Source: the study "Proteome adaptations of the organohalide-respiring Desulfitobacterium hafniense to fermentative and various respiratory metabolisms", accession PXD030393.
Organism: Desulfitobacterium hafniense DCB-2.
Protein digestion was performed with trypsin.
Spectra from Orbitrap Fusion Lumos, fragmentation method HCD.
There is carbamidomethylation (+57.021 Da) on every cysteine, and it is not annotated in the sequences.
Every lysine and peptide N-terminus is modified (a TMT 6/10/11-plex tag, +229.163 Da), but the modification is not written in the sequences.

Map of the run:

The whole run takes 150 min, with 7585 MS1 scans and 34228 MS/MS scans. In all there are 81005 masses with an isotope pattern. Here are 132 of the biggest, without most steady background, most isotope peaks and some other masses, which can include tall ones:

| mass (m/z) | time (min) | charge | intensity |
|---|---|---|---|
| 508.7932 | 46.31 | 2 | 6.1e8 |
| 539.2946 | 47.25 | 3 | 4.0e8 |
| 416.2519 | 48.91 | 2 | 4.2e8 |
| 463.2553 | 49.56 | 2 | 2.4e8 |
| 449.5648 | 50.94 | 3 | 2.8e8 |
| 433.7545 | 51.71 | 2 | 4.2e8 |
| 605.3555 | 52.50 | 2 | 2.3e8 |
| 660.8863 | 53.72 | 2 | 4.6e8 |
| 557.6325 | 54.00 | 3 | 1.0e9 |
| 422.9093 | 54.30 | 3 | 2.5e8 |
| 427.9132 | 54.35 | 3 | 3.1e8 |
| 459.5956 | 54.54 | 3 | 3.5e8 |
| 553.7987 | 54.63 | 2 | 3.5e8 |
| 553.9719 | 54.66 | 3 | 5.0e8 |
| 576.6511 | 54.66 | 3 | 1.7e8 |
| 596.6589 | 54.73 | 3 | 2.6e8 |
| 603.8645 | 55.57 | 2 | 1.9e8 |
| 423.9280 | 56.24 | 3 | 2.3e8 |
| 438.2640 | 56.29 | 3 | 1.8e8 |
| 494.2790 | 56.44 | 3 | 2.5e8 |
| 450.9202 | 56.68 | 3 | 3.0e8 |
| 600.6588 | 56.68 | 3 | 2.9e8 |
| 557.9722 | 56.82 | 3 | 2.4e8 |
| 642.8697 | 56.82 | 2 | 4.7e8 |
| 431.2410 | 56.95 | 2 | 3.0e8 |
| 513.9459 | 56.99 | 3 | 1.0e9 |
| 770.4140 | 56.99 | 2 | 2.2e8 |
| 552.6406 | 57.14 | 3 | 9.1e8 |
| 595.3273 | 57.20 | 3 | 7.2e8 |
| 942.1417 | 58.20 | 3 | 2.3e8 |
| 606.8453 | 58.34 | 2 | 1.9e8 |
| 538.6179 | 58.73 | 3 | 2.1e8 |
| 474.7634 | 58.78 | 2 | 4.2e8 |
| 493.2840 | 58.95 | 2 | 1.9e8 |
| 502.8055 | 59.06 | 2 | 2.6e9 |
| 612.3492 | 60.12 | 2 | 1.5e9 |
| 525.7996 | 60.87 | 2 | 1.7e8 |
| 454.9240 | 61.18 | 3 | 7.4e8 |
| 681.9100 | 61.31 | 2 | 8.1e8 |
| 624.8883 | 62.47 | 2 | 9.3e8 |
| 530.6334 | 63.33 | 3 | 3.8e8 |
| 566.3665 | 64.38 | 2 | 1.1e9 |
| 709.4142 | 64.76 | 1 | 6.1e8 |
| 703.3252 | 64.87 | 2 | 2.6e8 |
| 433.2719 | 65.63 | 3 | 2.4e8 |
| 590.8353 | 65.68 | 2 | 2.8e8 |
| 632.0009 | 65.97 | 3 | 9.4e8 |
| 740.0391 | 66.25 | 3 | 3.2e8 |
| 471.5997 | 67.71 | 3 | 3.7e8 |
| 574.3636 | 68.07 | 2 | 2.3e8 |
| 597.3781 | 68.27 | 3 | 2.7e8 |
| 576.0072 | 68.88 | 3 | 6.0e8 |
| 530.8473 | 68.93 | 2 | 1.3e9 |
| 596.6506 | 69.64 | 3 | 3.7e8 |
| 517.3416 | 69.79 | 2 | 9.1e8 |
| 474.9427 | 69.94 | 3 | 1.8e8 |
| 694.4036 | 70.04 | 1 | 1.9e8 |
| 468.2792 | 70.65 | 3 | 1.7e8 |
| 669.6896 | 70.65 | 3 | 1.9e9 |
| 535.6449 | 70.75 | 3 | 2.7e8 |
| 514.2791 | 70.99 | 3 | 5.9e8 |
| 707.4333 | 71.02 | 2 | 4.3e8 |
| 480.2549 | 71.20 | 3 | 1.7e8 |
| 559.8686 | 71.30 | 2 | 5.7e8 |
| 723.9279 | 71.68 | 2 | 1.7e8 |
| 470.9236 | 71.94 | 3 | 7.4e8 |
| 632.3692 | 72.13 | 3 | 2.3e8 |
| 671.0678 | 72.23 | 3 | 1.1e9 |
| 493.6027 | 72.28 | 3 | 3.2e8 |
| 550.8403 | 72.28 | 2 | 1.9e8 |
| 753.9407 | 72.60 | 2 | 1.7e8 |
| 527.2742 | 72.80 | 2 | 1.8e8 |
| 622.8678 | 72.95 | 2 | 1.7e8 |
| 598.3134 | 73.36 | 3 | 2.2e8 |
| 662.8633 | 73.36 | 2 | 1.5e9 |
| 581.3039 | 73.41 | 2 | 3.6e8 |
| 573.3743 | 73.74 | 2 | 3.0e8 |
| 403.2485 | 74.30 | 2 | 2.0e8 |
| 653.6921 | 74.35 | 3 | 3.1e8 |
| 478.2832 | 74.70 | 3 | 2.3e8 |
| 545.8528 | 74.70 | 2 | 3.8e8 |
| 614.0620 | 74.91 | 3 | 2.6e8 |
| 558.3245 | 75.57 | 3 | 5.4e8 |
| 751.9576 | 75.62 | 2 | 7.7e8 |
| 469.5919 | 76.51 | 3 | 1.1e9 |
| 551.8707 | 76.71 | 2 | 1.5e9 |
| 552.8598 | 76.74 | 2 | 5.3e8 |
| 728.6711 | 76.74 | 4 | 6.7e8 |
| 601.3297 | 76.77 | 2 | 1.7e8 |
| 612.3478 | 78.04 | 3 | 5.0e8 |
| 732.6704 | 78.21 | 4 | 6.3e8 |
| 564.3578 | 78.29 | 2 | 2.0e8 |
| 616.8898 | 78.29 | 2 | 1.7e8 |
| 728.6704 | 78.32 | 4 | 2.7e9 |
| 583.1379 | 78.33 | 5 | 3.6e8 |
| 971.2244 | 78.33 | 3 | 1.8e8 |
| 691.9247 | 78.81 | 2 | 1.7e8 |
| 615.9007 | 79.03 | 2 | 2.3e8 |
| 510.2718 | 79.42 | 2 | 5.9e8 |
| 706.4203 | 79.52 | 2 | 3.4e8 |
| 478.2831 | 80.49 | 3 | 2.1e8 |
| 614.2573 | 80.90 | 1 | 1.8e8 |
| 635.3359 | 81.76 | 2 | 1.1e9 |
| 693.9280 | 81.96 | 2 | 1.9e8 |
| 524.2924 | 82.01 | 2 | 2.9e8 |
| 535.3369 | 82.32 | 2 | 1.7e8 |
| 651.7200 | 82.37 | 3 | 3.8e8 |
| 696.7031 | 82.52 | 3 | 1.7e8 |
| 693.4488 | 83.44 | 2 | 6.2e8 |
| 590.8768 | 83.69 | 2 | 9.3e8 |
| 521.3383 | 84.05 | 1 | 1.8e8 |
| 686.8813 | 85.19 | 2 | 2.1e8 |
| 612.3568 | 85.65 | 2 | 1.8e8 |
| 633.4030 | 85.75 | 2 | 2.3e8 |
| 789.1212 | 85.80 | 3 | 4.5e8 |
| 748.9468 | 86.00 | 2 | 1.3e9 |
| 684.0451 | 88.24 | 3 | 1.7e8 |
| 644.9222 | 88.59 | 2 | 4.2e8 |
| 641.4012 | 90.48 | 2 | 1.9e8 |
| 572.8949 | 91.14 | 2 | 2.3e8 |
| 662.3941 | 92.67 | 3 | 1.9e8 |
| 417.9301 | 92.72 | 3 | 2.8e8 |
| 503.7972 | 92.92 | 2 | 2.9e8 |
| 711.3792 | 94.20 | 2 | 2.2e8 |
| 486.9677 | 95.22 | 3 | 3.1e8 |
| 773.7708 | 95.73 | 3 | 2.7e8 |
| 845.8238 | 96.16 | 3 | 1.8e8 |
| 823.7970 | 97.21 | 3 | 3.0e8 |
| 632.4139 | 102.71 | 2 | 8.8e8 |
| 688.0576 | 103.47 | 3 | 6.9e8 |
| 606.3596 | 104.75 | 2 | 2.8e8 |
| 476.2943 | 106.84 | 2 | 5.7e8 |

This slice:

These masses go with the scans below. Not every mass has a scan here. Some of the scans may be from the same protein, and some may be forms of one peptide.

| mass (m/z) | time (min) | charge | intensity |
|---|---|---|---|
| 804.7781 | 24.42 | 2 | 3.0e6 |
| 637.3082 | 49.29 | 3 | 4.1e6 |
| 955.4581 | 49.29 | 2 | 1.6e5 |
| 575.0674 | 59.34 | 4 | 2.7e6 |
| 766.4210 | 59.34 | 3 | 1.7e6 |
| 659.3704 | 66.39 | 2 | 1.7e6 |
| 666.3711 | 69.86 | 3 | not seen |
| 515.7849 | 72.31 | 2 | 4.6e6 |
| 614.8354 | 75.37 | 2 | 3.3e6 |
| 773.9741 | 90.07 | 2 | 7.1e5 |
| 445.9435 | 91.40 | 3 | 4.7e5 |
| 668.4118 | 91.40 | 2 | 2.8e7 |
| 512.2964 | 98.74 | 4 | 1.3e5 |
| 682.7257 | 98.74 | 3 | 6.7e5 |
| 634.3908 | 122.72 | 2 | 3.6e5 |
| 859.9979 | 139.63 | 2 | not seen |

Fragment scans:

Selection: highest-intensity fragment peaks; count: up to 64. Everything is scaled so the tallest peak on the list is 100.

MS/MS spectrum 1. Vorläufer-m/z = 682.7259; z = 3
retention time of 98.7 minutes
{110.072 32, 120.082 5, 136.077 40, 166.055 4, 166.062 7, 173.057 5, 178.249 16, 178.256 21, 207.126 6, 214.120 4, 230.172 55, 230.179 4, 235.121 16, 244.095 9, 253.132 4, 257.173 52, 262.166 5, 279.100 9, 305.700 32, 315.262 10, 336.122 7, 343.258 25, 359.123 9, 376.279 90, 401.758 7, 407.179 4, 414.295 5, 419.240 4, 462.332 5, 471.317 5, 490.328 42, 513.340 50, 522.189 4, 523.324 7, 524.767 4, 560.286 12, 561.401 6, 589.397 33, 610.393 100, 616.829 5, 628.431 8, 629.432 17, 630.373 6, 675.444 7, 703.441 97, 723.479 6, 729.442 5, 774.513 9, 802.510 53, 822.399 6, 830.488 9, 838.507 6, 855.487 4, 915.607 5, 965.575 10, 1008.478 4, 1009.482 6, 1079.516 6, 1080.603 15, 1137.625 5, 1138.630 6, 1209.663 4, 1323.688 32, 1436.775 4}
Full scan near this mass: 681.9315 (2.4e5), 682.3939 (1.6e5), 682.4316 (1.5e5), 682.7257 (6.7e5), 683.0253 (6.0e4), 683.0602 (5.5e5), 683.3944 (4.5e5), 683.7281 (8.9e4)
Candidate: LFVNVYDGADIPHK (0.99)
Fragment ions:
{110.072 32 Imm-H, 120.082 5 Imm-F, 136.077 40 Imm-Y, 166.055 4 ?, 166.062 7 ?, 173.057 5 internal DG, 178.249 16 ?, 178.256 21 ?, 207.126 6 internal PH-CO, 214.120 4 internal VN, 230.172 55 cleaved tag, 230.179 4 ?, 235.121 16 internal PH, 244.095 9 internal DGA, 253.132 4 ?, 257.173 52 y2 2+, 262.166 5 ?, 279.100 9 internal YD, 305.700 32 y3 2+, 315.262 10 a1, 336.122 7 internal YDG, 343.258 25 b1, 359.123 9 internal DGAD, 376.279 90 y1, 401.758 7 ?, 407.179 4 ?, 414.295 5 ?, 419.240 4 ?, 462.332 5 a2, 471.317 5 ?, 490.328 42 b2, 513.340 50 y2, 522.189 4 ?, 523.324 7 ?, 524.767 4 ?, 560.286 12 ?, 561.401 6 a3, 589.397 33 b3, 610.393 100 y3, 616.829 5 ?, 628.431 8 ?, 629.432 17 ?, 630.373 6 ?, 675.444 7 a4, 703.441 97 b4, 723.479 6 y4, 729.442 5 ?, 774.513 9 a5, 802.510 53 b5, 822.399 6 ?, 830.488 9 ?, 838.507 6 y5, 855.487 4 ?, 915.607 5 ?, 965.575 10 b6, 1008.478 4 ?, 1009.482 6 ?, 1079.516 6 ?, 1080.603 15 b7, 1137.625 5 b8, 1138.630 6 b8 iso1, 1209.663 4 ?, 1323.688 32 b10, 1436.775 4 b11}

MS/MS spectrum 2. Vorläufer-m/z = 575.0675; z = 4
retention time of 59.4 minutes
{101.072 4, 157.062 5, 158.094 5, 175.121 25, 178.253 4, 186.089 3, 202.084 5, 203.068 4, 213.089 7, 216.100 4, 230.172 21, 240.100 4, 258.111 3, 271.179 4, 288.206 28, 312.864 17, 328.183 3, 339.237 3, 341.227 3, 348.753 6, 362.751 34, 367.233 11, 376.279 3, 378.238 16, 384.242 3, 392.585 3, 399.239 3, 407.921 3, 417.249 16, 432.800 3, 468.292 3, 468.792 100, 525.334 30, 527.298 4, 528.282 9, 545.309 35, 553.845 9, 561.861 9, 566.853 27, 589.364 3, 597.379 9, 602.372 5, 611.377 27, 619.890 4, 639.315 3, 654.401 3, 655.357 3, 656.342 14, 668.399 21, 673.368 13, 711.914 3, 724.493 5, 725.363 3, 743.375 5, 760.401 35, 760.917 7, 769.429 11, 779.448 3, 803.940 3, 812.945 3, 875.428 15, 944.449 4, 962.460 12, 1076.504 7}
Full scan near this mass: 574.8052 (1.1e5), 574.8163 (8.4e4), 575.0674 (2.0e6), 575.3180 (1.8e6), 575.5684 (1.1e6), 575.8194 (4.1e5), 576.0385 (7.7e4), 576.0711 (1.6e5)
Candidate: HKPDLTANSDSQQELR (0.99)
Fragment ions:
{101.072 4 Imm-Q, 157.062 5 ?, 158.094 5 y1-NH3, 175.121 25 y1, 178.253 4 ?, 186.089 3 internal AN, 202.084 5 internal NS, 203.068 4 internal SD, 213.089 7 internal PD, 216.100 4 internal SQ, 230.172 21 cleaved tag, 240.100 4 internal QE-H2O, 258.111 3 internal QE, 271.179 4 y2-NH3, 288.206 28 y2, 312.864 17 b4 3+, 328.183 3 y5-H2O 2+, 339.237 3 a1, 341.227 3 ?, 348.753 6 ?, 362.751 34 b2 2+, 367.233 11 b1, 376.279 3 ?, 378.238 16 ?, 384.242 3 b6 3+, 392.585 3 ?, 399.239 3 y3-H2O, 407.921 3 b7 3+, 417.249 16 y3, 432.800 3 ?, 468.292 3 ?, 468.792 100 b4 2+, 525.334 30 b5 2+, 527.298 4 y4-H2O, 528.282 9 y4-NH3, 545.309 35 y4, 553.845 9 ?, 561.861 9 ?, 566.853 27 b6-H2O 2+, 589.364 3 ?, 597.379 9 ?, 602.372 5 b7-H2O 2+, 611.377 27 b7 2+, 619.890 4 ?, 639.315 3 ?, 654.401 3 ?, 655.357 3 y5-H2O, 656.342 14 y5-NH3, 668.399 21 b8 2+, 673.368 13 y5, 711.914 3 b9 2+, 724.493 5 b2, 725.363 3 ?, 743.375 5 y6-NH3, 760.401 35 y6, 760.917 7 b10-NH3 2+, 769.429 11 b10 2+, 779.448 3 ?, 803.940 3 b11-H2O 2+, 812.945 3 b11 2+, 875.428 15 y7, 944.449 4 y8-H2O, 962.460 12 y8, 1076.504 7 y9}

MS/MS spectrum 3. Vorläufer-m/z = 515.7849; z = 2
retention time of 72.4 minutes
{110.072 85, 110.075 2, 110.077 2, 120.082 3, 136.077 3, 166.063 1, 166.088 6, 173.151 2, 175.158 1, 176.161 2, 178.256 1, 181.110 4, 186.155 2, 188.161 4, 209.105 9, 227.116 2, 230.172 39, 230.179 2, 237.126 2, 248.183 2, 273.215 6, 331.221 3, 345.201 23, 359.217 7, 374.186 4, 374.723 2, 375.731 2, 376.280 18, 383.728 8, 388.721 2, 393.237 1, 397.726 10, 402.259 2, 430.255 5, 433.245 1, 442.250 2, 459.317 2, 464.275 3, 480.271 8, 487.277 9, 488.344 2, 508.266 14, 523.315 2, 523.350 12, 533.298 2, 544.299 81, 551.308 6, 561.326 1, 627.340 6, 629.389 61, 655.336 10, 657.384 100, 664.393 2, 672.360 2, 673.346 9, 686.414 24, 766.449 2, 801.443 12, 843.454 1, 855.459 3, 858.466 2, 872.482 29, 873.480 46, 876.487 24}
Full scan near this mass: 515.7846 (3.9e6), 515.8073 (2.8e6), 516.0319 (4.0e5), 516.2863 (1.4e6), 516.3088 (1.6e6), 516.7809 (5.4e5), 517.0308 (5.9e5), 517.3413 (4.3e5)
Candidate: EAGGLHAF (0.98)
Fragment ions:
{110.072 85 Imm-H, 110.075 2 ?, 110.077 2 ?, 120.082 3 Imm-F, 136.077 3 ?, 166.063 1 ?, 166.088 6 y1, 173.151 2 ?, 175.158 1 ?, 176.161 2 ?, 178.256 1 ?, 181.110 4 internal HA-CO, 186.155 2 ?, 188.161 4 ?, 209.105 9 internal HA, 227.116 2 ?, 230.172 39 cleaved tag, 230.179 2 ?, 237.126 2 y2, 248.183 2 ?, 273.215 6 ?, 331.221 3 a1, 345.201 23 ?, 359.217 7 b1, 374.186 4 y3, 374.723 2 ?, 375.731 2 ?, 376.280 18 ?, 383.728 8 ?, 388.721 2 b6-H2O 2+, 393.237 1 ?, 397.726 10 b6 2+, 402.259 2 a2, 430.255 5 b2, 433.245 1 b7 2+, 442.250 2 ?, 459.317 2 ?, 464.275 3 ?, 480.271 8 ?, 487.277 9 b3, 488.344 2 ?, 508.266 14 ?, 523.315 2 ?, 523.350 12 ?, 533.298 2 ?, 544.299 81 b4, 551.308 6 ?, 561.326 1 ?, 627.340 6 ?, 629.389 61 a5, 655.336 10 ?, 657.384 100 b5, 664.393 2 ?, 672.360 2 y7, 673.346 9 ?, 686.414 24 ?, 766.449 2 ?, 801.443 12 ?, 843.454 1 ?, 855.459 3 ?, 858.466 2 ?, 872.482 29 ?, 873.480 46 ?, 876.487 24 ?}

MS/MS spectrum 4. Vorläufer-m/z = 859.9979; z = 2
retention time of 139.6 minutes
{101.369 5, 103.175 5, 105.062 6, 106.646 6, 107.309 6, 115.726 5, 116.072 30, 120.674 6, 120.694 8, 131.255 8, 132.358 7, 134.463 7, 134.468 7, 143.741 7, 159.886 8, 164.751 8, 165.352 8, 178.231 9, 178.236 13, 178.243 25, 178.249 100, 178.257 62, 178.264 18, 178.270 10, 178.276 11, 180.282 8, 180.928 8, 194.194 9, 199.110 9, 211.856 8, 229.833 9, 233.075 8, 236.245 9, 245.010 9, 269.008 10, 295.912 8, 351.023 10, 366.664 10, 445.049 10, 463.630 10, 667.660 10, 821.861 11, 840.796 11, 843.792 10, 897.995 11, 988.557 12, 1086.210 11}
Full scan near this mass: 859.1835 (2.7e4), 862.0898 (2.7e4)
Candidate: no reliable match

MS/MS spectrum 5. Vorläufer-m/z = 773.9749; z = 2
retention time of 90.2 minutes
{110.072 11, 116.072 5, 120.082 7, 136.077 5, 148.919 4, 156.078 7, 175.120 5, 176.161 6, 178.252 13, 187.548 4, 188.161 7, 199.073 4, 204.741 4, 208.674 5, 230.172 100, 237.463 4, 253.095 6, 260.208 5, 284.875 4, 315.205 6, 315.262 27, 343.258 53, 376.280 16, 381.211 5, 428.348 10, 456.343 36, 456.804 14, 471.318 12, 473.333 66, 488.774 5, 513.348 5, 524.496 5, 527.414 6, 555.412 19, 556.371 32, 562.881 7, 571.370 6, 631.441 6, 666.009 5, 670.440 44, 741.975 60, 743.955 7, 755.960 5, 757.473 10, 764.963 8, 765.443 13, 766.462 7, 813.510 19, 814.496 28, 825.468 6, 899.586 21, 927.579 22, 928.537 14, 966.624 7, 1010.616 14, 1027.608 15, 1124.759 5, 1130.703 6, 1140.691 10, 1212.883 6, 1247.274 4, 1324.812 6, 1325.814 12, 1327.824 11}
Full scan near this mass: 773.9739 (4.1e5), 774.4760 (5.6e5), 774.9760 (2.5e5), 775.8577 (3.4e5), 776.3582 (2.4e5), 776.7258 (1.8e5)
Candidate: LIVDSGIM[Oxidation]PK (0.99)
Fragment ions:
{110.072 11 ?, 116.072 5 ?, 120.082 7 ?, 136.077 5 ?, 148.919 4 ?, 156.078 7 ?, 175.120 5 ?, 176.161 6 ?, 178.252 13 ?, 187.548 4 ?, 188.161 7 ?, 199.073 4 ?, 204.741 4 ?, 208.674 5 ?, 230.172 100 cleaved tag, 237.463 4 ?, 253.095 6 ?, 260.208 5 ?, 284.875 4 ?, 315.205 6 ?, 315.262 27 a1, 343.258 53 b1, 376.280 16 y1, 381.211 5 ?, 428.348 10 a2, 456.343 36 b2, 456.804 14 ?, 471.318 12 ?, 473.333 66 y2, 488.774 5 ?, 513.348 5 ?, 524.496 5 ?, 527.414 6 a3, 555.412 19 b3, 556.371 32 y3-CH4SO, 562.881 7 ?, 571.370 6 ?, 631.441 6 ?, 666.009 5 ?, 670.440 44 b4, 741.975 60 prec-CH4SO 2+, 743.955 7 ?, 755.960 5 ?, 757.473 10 b5, 764.963 8 prec-H2O 2+, 765.443 13 ?, 766.462 7 ?, 813.510 19 y6-CH4SO, 814.496 28 b6, 825.468 6 ?, 899.586 21 a7, 927.579 22 b7, 928.537 14 y7-CH4SO, 966.624 7 ?, 1010.616 14 b8-CH4SO, 1027.608 15 y8-CH4SO, 1124.759 5 ?, 1130.703 6 ?, 1140.691 10 y9-CH4SO, 1212.883 6 ?, 1247.274 4 ?, 1324.812 6 ?, 1325.814 12 ?, 1327.824 11 ?}

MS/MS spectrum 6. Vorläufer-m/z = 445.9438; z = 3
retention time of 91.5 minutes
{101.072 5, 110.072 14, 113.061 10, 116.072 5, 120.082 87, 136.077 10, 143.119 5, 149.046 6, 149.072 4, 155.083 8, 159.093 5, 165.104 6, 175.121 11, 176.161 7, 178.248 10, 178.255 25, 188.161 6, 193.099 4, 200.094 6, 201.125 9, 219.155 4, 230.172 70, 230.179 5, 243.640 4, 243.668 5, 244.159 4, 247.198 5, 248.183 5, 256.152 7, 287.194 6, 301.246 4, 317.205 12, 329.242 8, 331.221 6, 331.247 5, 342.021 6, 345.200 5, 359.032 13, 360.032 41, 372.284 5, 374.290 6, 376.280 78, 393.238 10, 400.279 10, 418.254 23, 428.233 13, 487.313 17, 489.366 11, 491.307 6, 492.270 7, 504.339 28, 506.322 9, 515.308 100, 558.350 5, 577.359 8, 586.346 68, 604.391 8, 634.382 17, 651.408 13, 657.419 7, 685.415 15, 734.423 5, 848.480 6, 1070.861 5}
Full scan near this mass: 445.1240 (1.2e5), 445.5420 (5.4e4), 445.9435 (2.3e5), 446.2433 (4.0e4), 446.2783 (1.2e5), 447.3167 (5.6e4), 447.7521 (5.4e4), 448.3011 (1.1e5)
Candidate: GLDAVFQK (0.99)
Fragment ions:
{101.072 5 Imm-Q, 110.072 14 ?, 113.061 10 ?, 116.072 5 ?, 120.082 87 Imm-F, 136.077 10 ?, 143.119 5 ?, 149.046 6 ?, 149.072 4 ?, 155.083 8 ?, 159.093 5 ?, 165.104 6 ?, 175.121 11 ?, 176.161 7 ?, 178.248 10 ?, 178.255 25 ?, 188.161 6 ?, 193.099 4 ?, 200.094 6 ?, 201.125 9 ?, 219.155 4 ?, 230.172 70 cleaved tag, 230.179 5 ?, 243.640 4 ?, 243.668 5 ?, 244.159 4 y2-NH3 2+, 247.198 5 ?, 248.183 5 ?, 256.152 7 ?, 287.194 6 b1, 301.246 4 ?, 317.205 12 ?, 329.242 8 ?, 331.221 6 ?, 331.247 5 ?, 342.021 6 ?, 345.200 5 ?, 359.032 13 ?, 360.032 41 ?, 372.284 5 a2, 374.290 6 ?, 376.280 78 y1, 393.238 10 ?, 400.279 10 b2, 418.254 23 ?, 428.233 13 ?, 487.313 17 a3, 489.366 11 ?, 491.307 6 ?, 492.270 7 ?, 504.339 28 y2, 506.322 9 ?, 515.308 100 b3, 558.350 5 a4, 577.359 8 ?, 586.346 68 b4, 604.391 8 ?, 634.382 17 y3-NH3, 651.408 13 y3, 657.419 7 a5, 685.415 15 b5, 734.423 5 ?, 848.480 6 ?, 1070.861 5 ?}

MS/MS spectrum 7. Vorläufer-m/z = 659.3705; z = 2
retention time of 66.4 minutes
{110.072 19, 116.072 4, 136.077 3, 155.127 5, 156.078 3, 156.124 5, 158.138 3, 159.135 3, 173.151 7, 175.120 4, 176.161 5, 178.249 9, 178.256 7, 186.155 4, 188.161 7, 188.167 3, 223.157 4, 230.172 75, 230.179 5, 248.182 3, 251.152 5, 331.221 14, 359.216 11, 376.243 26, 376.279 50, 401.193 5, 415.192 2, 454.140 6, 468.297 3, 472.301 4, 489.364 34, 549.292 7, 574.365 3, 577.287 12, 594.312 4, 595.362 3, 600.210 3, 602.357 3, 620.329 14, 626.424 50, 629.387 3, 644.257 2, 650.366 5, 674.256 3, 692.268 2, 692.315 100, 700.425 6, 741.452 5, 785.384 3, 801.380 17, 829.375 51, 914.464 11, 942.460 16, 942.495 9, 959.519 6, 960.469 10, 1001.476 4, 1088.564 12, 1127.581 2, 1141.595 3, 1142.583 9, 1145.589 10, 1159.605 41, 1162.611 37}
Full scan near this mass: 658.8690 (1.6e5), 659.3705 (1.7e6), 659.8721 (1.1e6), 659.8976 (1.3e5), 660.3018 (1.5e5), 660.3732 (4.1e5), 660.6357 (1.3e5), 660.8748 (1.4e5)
Candidate: no peptide assigned

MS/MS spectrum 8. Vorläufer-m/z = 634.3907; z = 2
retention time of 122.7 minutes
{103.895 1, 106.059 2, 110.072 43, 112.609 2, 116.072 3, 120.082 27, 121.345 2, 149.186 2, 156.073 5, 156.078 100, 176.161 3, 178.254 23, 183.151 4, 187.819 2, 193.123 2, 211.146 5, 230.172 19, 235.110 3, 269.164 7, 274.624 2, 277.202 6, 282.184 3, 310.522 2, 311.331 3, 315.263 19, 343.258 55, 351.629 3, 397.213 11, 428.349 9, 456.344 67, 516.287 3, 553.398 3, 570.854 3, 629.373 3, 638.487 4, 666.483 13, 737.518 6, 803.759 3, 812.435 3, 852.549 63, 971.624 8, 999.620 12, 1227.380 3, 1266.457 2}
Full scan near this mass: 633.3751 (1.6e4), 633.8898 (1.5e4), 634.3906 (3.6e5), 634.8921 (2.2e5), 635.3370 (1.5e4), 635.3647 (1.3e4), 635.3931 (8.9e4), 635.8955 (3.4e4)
Candidate: LIPLADFLH (0.99)
Fragment ions:
{103.895 1 ?, 106.059 2 ?, 110.072 43 Imm-H, 112.609 2 ?, 116.072 3 ?, 120.082 27 Imm-F, 121.345 2 ?, 149.186 2 ?, 156.073 5 ?, 156.078 100 y1, 176.161 3 ?, 178.254 23 ?, 183.151 4 internal IP-CO, 187.819 2 ?, 193.123 2 ?, 211.146 5 internal IP, 230.172 19 cleaved tag, 235.110 3 ?, 269.164 7 y2, 274.624 2 ?, 277.202 6 ?, 282.184 3 internal PLA, 310.522 2 ?, 311.331 3 ?, 315.263 19 a1, 343.258 55 b1, 351.629 3 ?, 397.213 11 internal PLAD, 428.349 9 a2, 456.344 67 b2, 516.287 3 ?, 553.398 3 b3, 570.854 3 ?, 629.373 3 ?, 638.487 4 a4, 666.483 13 b4, 737.518 6 b5, 803.759 3 ?, 812.435 3 y7, 852.549 63 b6, 971.624 8 a7, 999.620 12 b7, 1227.380 3 ?, 1266.457 2 ?}

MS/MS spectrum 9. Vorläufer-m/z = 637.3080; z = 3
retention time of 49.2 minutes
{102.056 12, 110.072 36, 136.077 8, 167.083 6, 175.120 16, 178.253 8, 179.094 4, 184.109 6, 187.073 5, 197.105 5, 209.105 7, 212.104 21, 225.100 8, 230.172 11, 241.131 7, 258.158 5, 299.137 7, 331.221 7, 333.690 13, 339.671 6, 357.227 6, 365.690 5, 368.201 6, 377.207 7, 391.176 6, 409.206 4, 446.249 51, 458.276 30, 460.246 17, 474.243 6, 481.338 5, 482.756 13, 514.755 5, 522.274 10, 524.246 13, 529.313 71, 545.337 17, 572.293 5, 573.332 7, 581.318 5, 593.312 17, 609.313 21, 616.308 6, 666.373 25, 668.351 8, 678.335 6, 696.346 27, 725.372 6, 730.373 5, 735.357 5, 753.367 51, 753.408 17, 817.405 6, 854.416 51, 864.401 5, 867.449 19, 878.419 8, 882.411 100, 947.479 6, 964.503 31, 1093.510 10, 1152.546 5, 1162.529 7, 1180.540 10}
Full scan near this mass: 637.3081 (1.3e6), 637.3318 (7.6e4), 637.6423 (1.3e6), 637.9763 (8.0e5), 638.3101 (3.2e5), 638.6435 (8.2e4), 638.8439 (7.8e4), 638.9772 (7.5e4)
Candidate: TDYSGEPNSHATVM[Oxidation]R (0.99)
Fragment ions:
{102.056 12 Imm-E, 110.072 36 Imm-H, 136.077 8 Imm-Y, 167.083 6 ?, 175.120 16 y1, 178.253 8 ?, 179.094 4 ?, 184.109 6 internal PN-CO, 187.073 5 internal GE, 197.105 5 internal SH-CO, 209.105 7 internal HA, 212.104 21 internal PN, 225.100 8 internal SH, 230.172 11 cleaved tag, 241.131 7 ?, 258.158 5 y2-CH4SO, 299.137 7 internal PNS, 331.221 7 b1, 333.690 13 y6-CH4SO 2+, 339.671 6 ?, 357.227 6 y3-CH4SO, 365.690 5 y6 2+, 368.201 6 ?, 377.207 7 y7-CH4SO 2+, 391.176 6 ?, 409.206 4 y7 2+, 446.249 51 b2, 458.276 30 y4-CH4SO, 460.246 17 ?, 474.243 6 ?, 481.338 5 ?, 482.756 13 y9-CH4SO 2+, 514.755 5 y9 2+, 522.274 10 y4, 524.246 13 ?, 529.313 71 y5-CH4SO, 545.337 17 ?, 572.293 5 ?, 573.332 7 ?, 581.318 5 a3, 593.312 17 y5, 609.313 21 b3, 616.308 6 ?, 666.373 25 y6-CH4SO, 668.351 8 a4, 678.335 6 b4-H2O, 696.346 27 b4, 725.372 6 a5, 730.373 5 y6, 735.357 5 b5-H2O, 753.367 51 b5, 753.408 17 y7-CH4SO, 817.405 6 y7, 854.416 51 a6, 864.401 5 b6-H2O, 867.449 19 y8-CH4SO, 878.419 8 ?, 882.411 100 b6, 947.479 6 ?, 964.503 31 y9-CH4SO, 1093.510 10 b8, 1152.546 5 a9, 1162.529 7 b9-H2O, 1180.540 10 b9}

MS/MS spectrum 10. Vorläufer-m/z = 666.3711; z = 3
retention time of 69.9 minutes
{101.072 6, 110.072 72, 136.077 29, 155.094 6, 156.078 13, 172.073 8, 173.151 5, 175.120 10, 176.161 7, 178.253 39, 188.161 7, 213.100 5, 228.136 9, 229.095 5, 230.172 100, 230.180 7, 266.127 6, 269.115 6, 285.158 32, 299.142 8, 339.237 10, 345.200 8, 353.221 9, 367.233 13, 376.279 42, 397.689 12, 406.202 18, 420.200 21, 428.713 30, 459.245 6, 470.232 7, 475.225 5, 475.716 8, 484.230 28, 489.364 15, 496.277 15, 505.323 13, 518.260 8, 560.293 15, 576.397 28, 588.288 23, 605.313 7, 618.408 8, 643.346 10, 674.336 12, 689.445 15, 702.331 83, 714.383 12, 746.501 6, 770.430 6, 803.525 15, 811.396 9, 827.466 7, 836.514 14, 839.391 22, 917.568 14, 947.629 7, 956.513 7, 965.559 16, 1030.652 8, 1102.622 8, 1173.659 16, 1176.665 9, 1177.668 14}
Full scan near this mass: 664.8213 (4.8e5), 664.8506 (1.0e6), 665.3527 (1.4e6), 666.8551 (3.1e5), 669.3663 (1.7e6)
Candidate: DNENHQINGGISLK (0.99)
Fragment ions:
{101.072 6 Imm-Q, 110.072 72 Imm-H, 136.077 29 ?, 155.094 6 ?, 156.078 13 ?, 172.073 8 internal NG, 173.151 5 ?, 175.120 10 ?, 176.161 7 ?, 178.253 39 ?, 188.161 7 ?, 213.100 5 ?, 228.136 9 internal IN, 229.095 5 internal NGG, 230.172 100 cleaved tag, 230.180 7 ?, 266.127 6 internal HQ, 269.115 6 ?, 285.158 32 internal ING, 299.142 8 ?, 339.237 10 ?, 345.200 8 b1, 353.221 9 ?, 367.233 13 ?, 376.279 42 y1, 397.689 12 ?, 406.202 18 ?, 420.200 21 b5 2+, 428.713 30 ?, 459.245 6 b2, 470.232 7 ?, 475.225 5 b6-H2O 2+, 475.716 8 b6-NH3 2+, 484.230 28 b6 2+, 489.364 15 y2, 496.277 15 ?, 505.323 13 ?, 518.260 8 ?, 560.293 15 a3, 576.397 28 y3, 588.288 23 b3, 605.313 7 ?, 618.408 8 ?, 643.346 10 ?, 674.336 12 a4, 689.445 15 ?, 702.331 83 b4, 714.383 12 ?, 746.501 6 y5, 770.430 6 ?, 803.525 15 y6, 811.396 9 a5, 827.466 7 ?, 836.514 14 ?, 839.391 22 b5, 917.568 14 y7, 947.629 7 ?, 956.513 7 ?, 965.559 16 ?, 1030.652 8 y8, 1102.622 8 ?, 1173.659 16 ?, 1176.665 9 ?, 1177.668 14 ?}

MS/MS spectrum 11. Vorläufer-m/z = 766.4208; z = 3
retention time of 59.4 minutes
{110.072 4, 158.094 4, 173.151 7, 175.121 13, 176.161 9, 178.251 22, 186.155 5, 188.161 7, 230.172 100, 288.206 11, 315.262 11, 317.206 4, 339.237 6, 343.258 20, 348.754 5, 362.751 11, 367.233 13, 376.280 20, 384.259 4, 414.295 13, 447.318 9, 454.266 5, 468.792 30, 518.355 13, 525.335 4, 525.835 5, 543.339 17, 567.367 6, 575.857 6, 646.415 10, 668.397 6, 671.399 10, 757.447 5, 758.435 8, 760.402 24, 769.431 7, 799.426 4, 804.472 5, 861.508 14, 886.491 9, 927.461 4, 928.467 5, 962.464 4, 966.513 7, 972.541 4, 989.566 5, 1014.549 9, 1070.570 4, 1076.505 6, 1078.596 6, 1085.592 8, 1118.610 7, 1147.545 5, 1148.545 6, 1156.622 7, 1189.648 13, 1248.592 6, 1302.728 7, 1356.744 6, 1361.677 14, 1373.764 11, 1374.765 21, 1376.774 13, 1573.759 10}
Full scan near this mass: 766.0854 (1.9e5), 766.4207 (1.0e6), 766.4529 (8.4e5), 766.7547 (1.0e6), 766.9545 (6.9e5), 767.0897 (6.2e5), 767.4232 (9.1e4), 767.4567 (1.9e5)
Same neutral mass as scan 2, at another charge and at about the same time. Recurring here: that scan's b5 2+, b8 2+, b10 2+, y1, y2, y6, y8 and y9.
Candidate: HKPDLTANSDSQQELR (0.99)
Fragment ions:
{110.072 4 Imm-H, 158.094 4 y1-NH3, 173.151 7 ?, 175.121 13 y1, 176.161 9 ?, 178.251 22 ?, 186.155 5 ?, 188.161 7 ?, 230.172 100 cleaved tag, 288.206 11 y2, 315.262 11 ?, 317.206 4 ?, 339.237 6 a1, 343.258 20 ?, 348.754 5 ?, 362.751 11 b2 2+, 367.233 13 b1, 376.280 20 ?, 384.259 4 ?, 414.295 13 ?, 447.318 9 ?, 454.266 5 ?, 468.792 30 b4 2+, 518.355 13 ?, 525.335 4 b5 2+, 525.835 5 b5 2+ iso1, 543.339 17 ?, 567.367 6 ?, 575.857 6 b6 2+, 646.415 10 ?, 668.397 6 b8 2+, 671.399 10 ?, 757.447 5 ?, 758.435 8 ?, 760.402 24 y6, 769.431 7 b10 2+, 799.426 4 ?, 804.472 5 ?, 861.508 14 ?, 886.491 9 ?, 927.461 4 ?, 928.467 5 ?, 962.464 4 y8, 966.513 7 ?, 972.541 4 ?, 989.566 5 ?, 1014.549 9 ?, 1070.570 4 ?, 1076.505 6 y9, 1078.596 6 ?, 1085.592 8 ?, 1118.610 7 ?, 1147.545 5 y10, 1148.545 6 y10 iso1, 1156.622 7 ?, 1189.648 13 ?, 1248.592 6 y11, 1302.728 7 ?, 1356.744 6 ?, 1361.677 14 y12, 1373.764 11 ?, 1374.765 21 ?, 1376.774 13 ?, 1573.759 10 y14}
Probable co-eluting peptide: LAEQSQQAAK, charge 2, m/z 766.45; its peaks: y1 376.280, b2 414.295, y2 447.318, y3 518.355, b3 543.339, y4 646.415, b4 671.399, b5 758.435, y6 861.508, b6 886.491, y7 989.566, b7 1014.549, b8 1085.592, y8 1118.610, b9 1156.622, y9 1189.648

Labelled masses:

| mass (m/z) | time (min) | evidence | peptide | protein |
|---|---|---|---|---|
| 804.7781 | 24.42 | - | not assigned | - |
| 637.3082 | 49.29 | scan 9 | TDYSGEPNSHATVM[Oxidation]R | Agmatinase (B8FZG3) |
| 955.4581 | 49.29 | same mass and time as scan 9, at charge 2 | TDYSGEPNSHATVM[Oxidation]R | Agmatinase (B8FZG3) |
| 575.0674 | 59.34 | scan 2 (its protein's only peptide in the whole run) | HKPDLTANSDSQQELR | Cobyrinic acid ac-diamide synthase (B8FTP9) (rests on one peptide) |
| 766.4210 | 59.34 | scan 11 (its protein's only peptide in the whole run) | HKPDLTANSDSQQELR | Cobyrinic acid ac-diamide synthase (B8FTP9) (rests on one peptide) |
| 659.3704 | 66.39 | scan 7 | not assigned | - |
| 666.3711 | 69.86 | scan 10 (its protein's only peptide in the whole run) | DNENHQINGGISLK | Uncharacterized protein (B8FUI4) (rests on one peptide) |
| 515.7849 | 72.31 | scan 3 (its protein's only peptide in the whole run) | EAGGLHAF | tgt (rests on one peptide) |
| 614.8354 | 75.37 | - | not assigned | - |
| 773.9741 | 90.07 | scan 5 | LIVDSGIM[Oxidation]PK | phospholipase D (B8FYT7) |
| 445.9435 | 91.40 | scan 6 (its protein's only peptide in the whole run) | GLDAVFQK | Protein-export membrane protein SecG (B8FXV8) (rests on one peptide) |
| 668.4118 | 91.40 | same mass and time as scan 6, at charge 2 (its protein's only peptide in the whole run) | GLDAVFQK | Protein-export membrane protein SecG (B8FXV8) (rests on one peptide) |
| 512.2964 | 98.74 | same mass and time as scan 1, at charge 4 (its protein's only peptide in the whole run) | LFVNVYDGADIPHK | Peptidase M56 BlaR1 (B8FRZ7) (rests on one peptide) |
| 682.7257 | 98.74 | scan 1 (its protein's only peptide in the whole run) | LFVNVYDGADIPHK | Peptidase M56 BlaR1 (B8FRZ7) (rests on one peptide) |
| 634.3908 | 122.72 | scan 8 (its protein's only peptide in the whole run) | LIPLADFLH | Tetratricopeptide TPR_2 repeat protein (B8FSE6) (rests on one peptide) |
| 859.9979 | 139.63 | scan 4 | not assigned | - |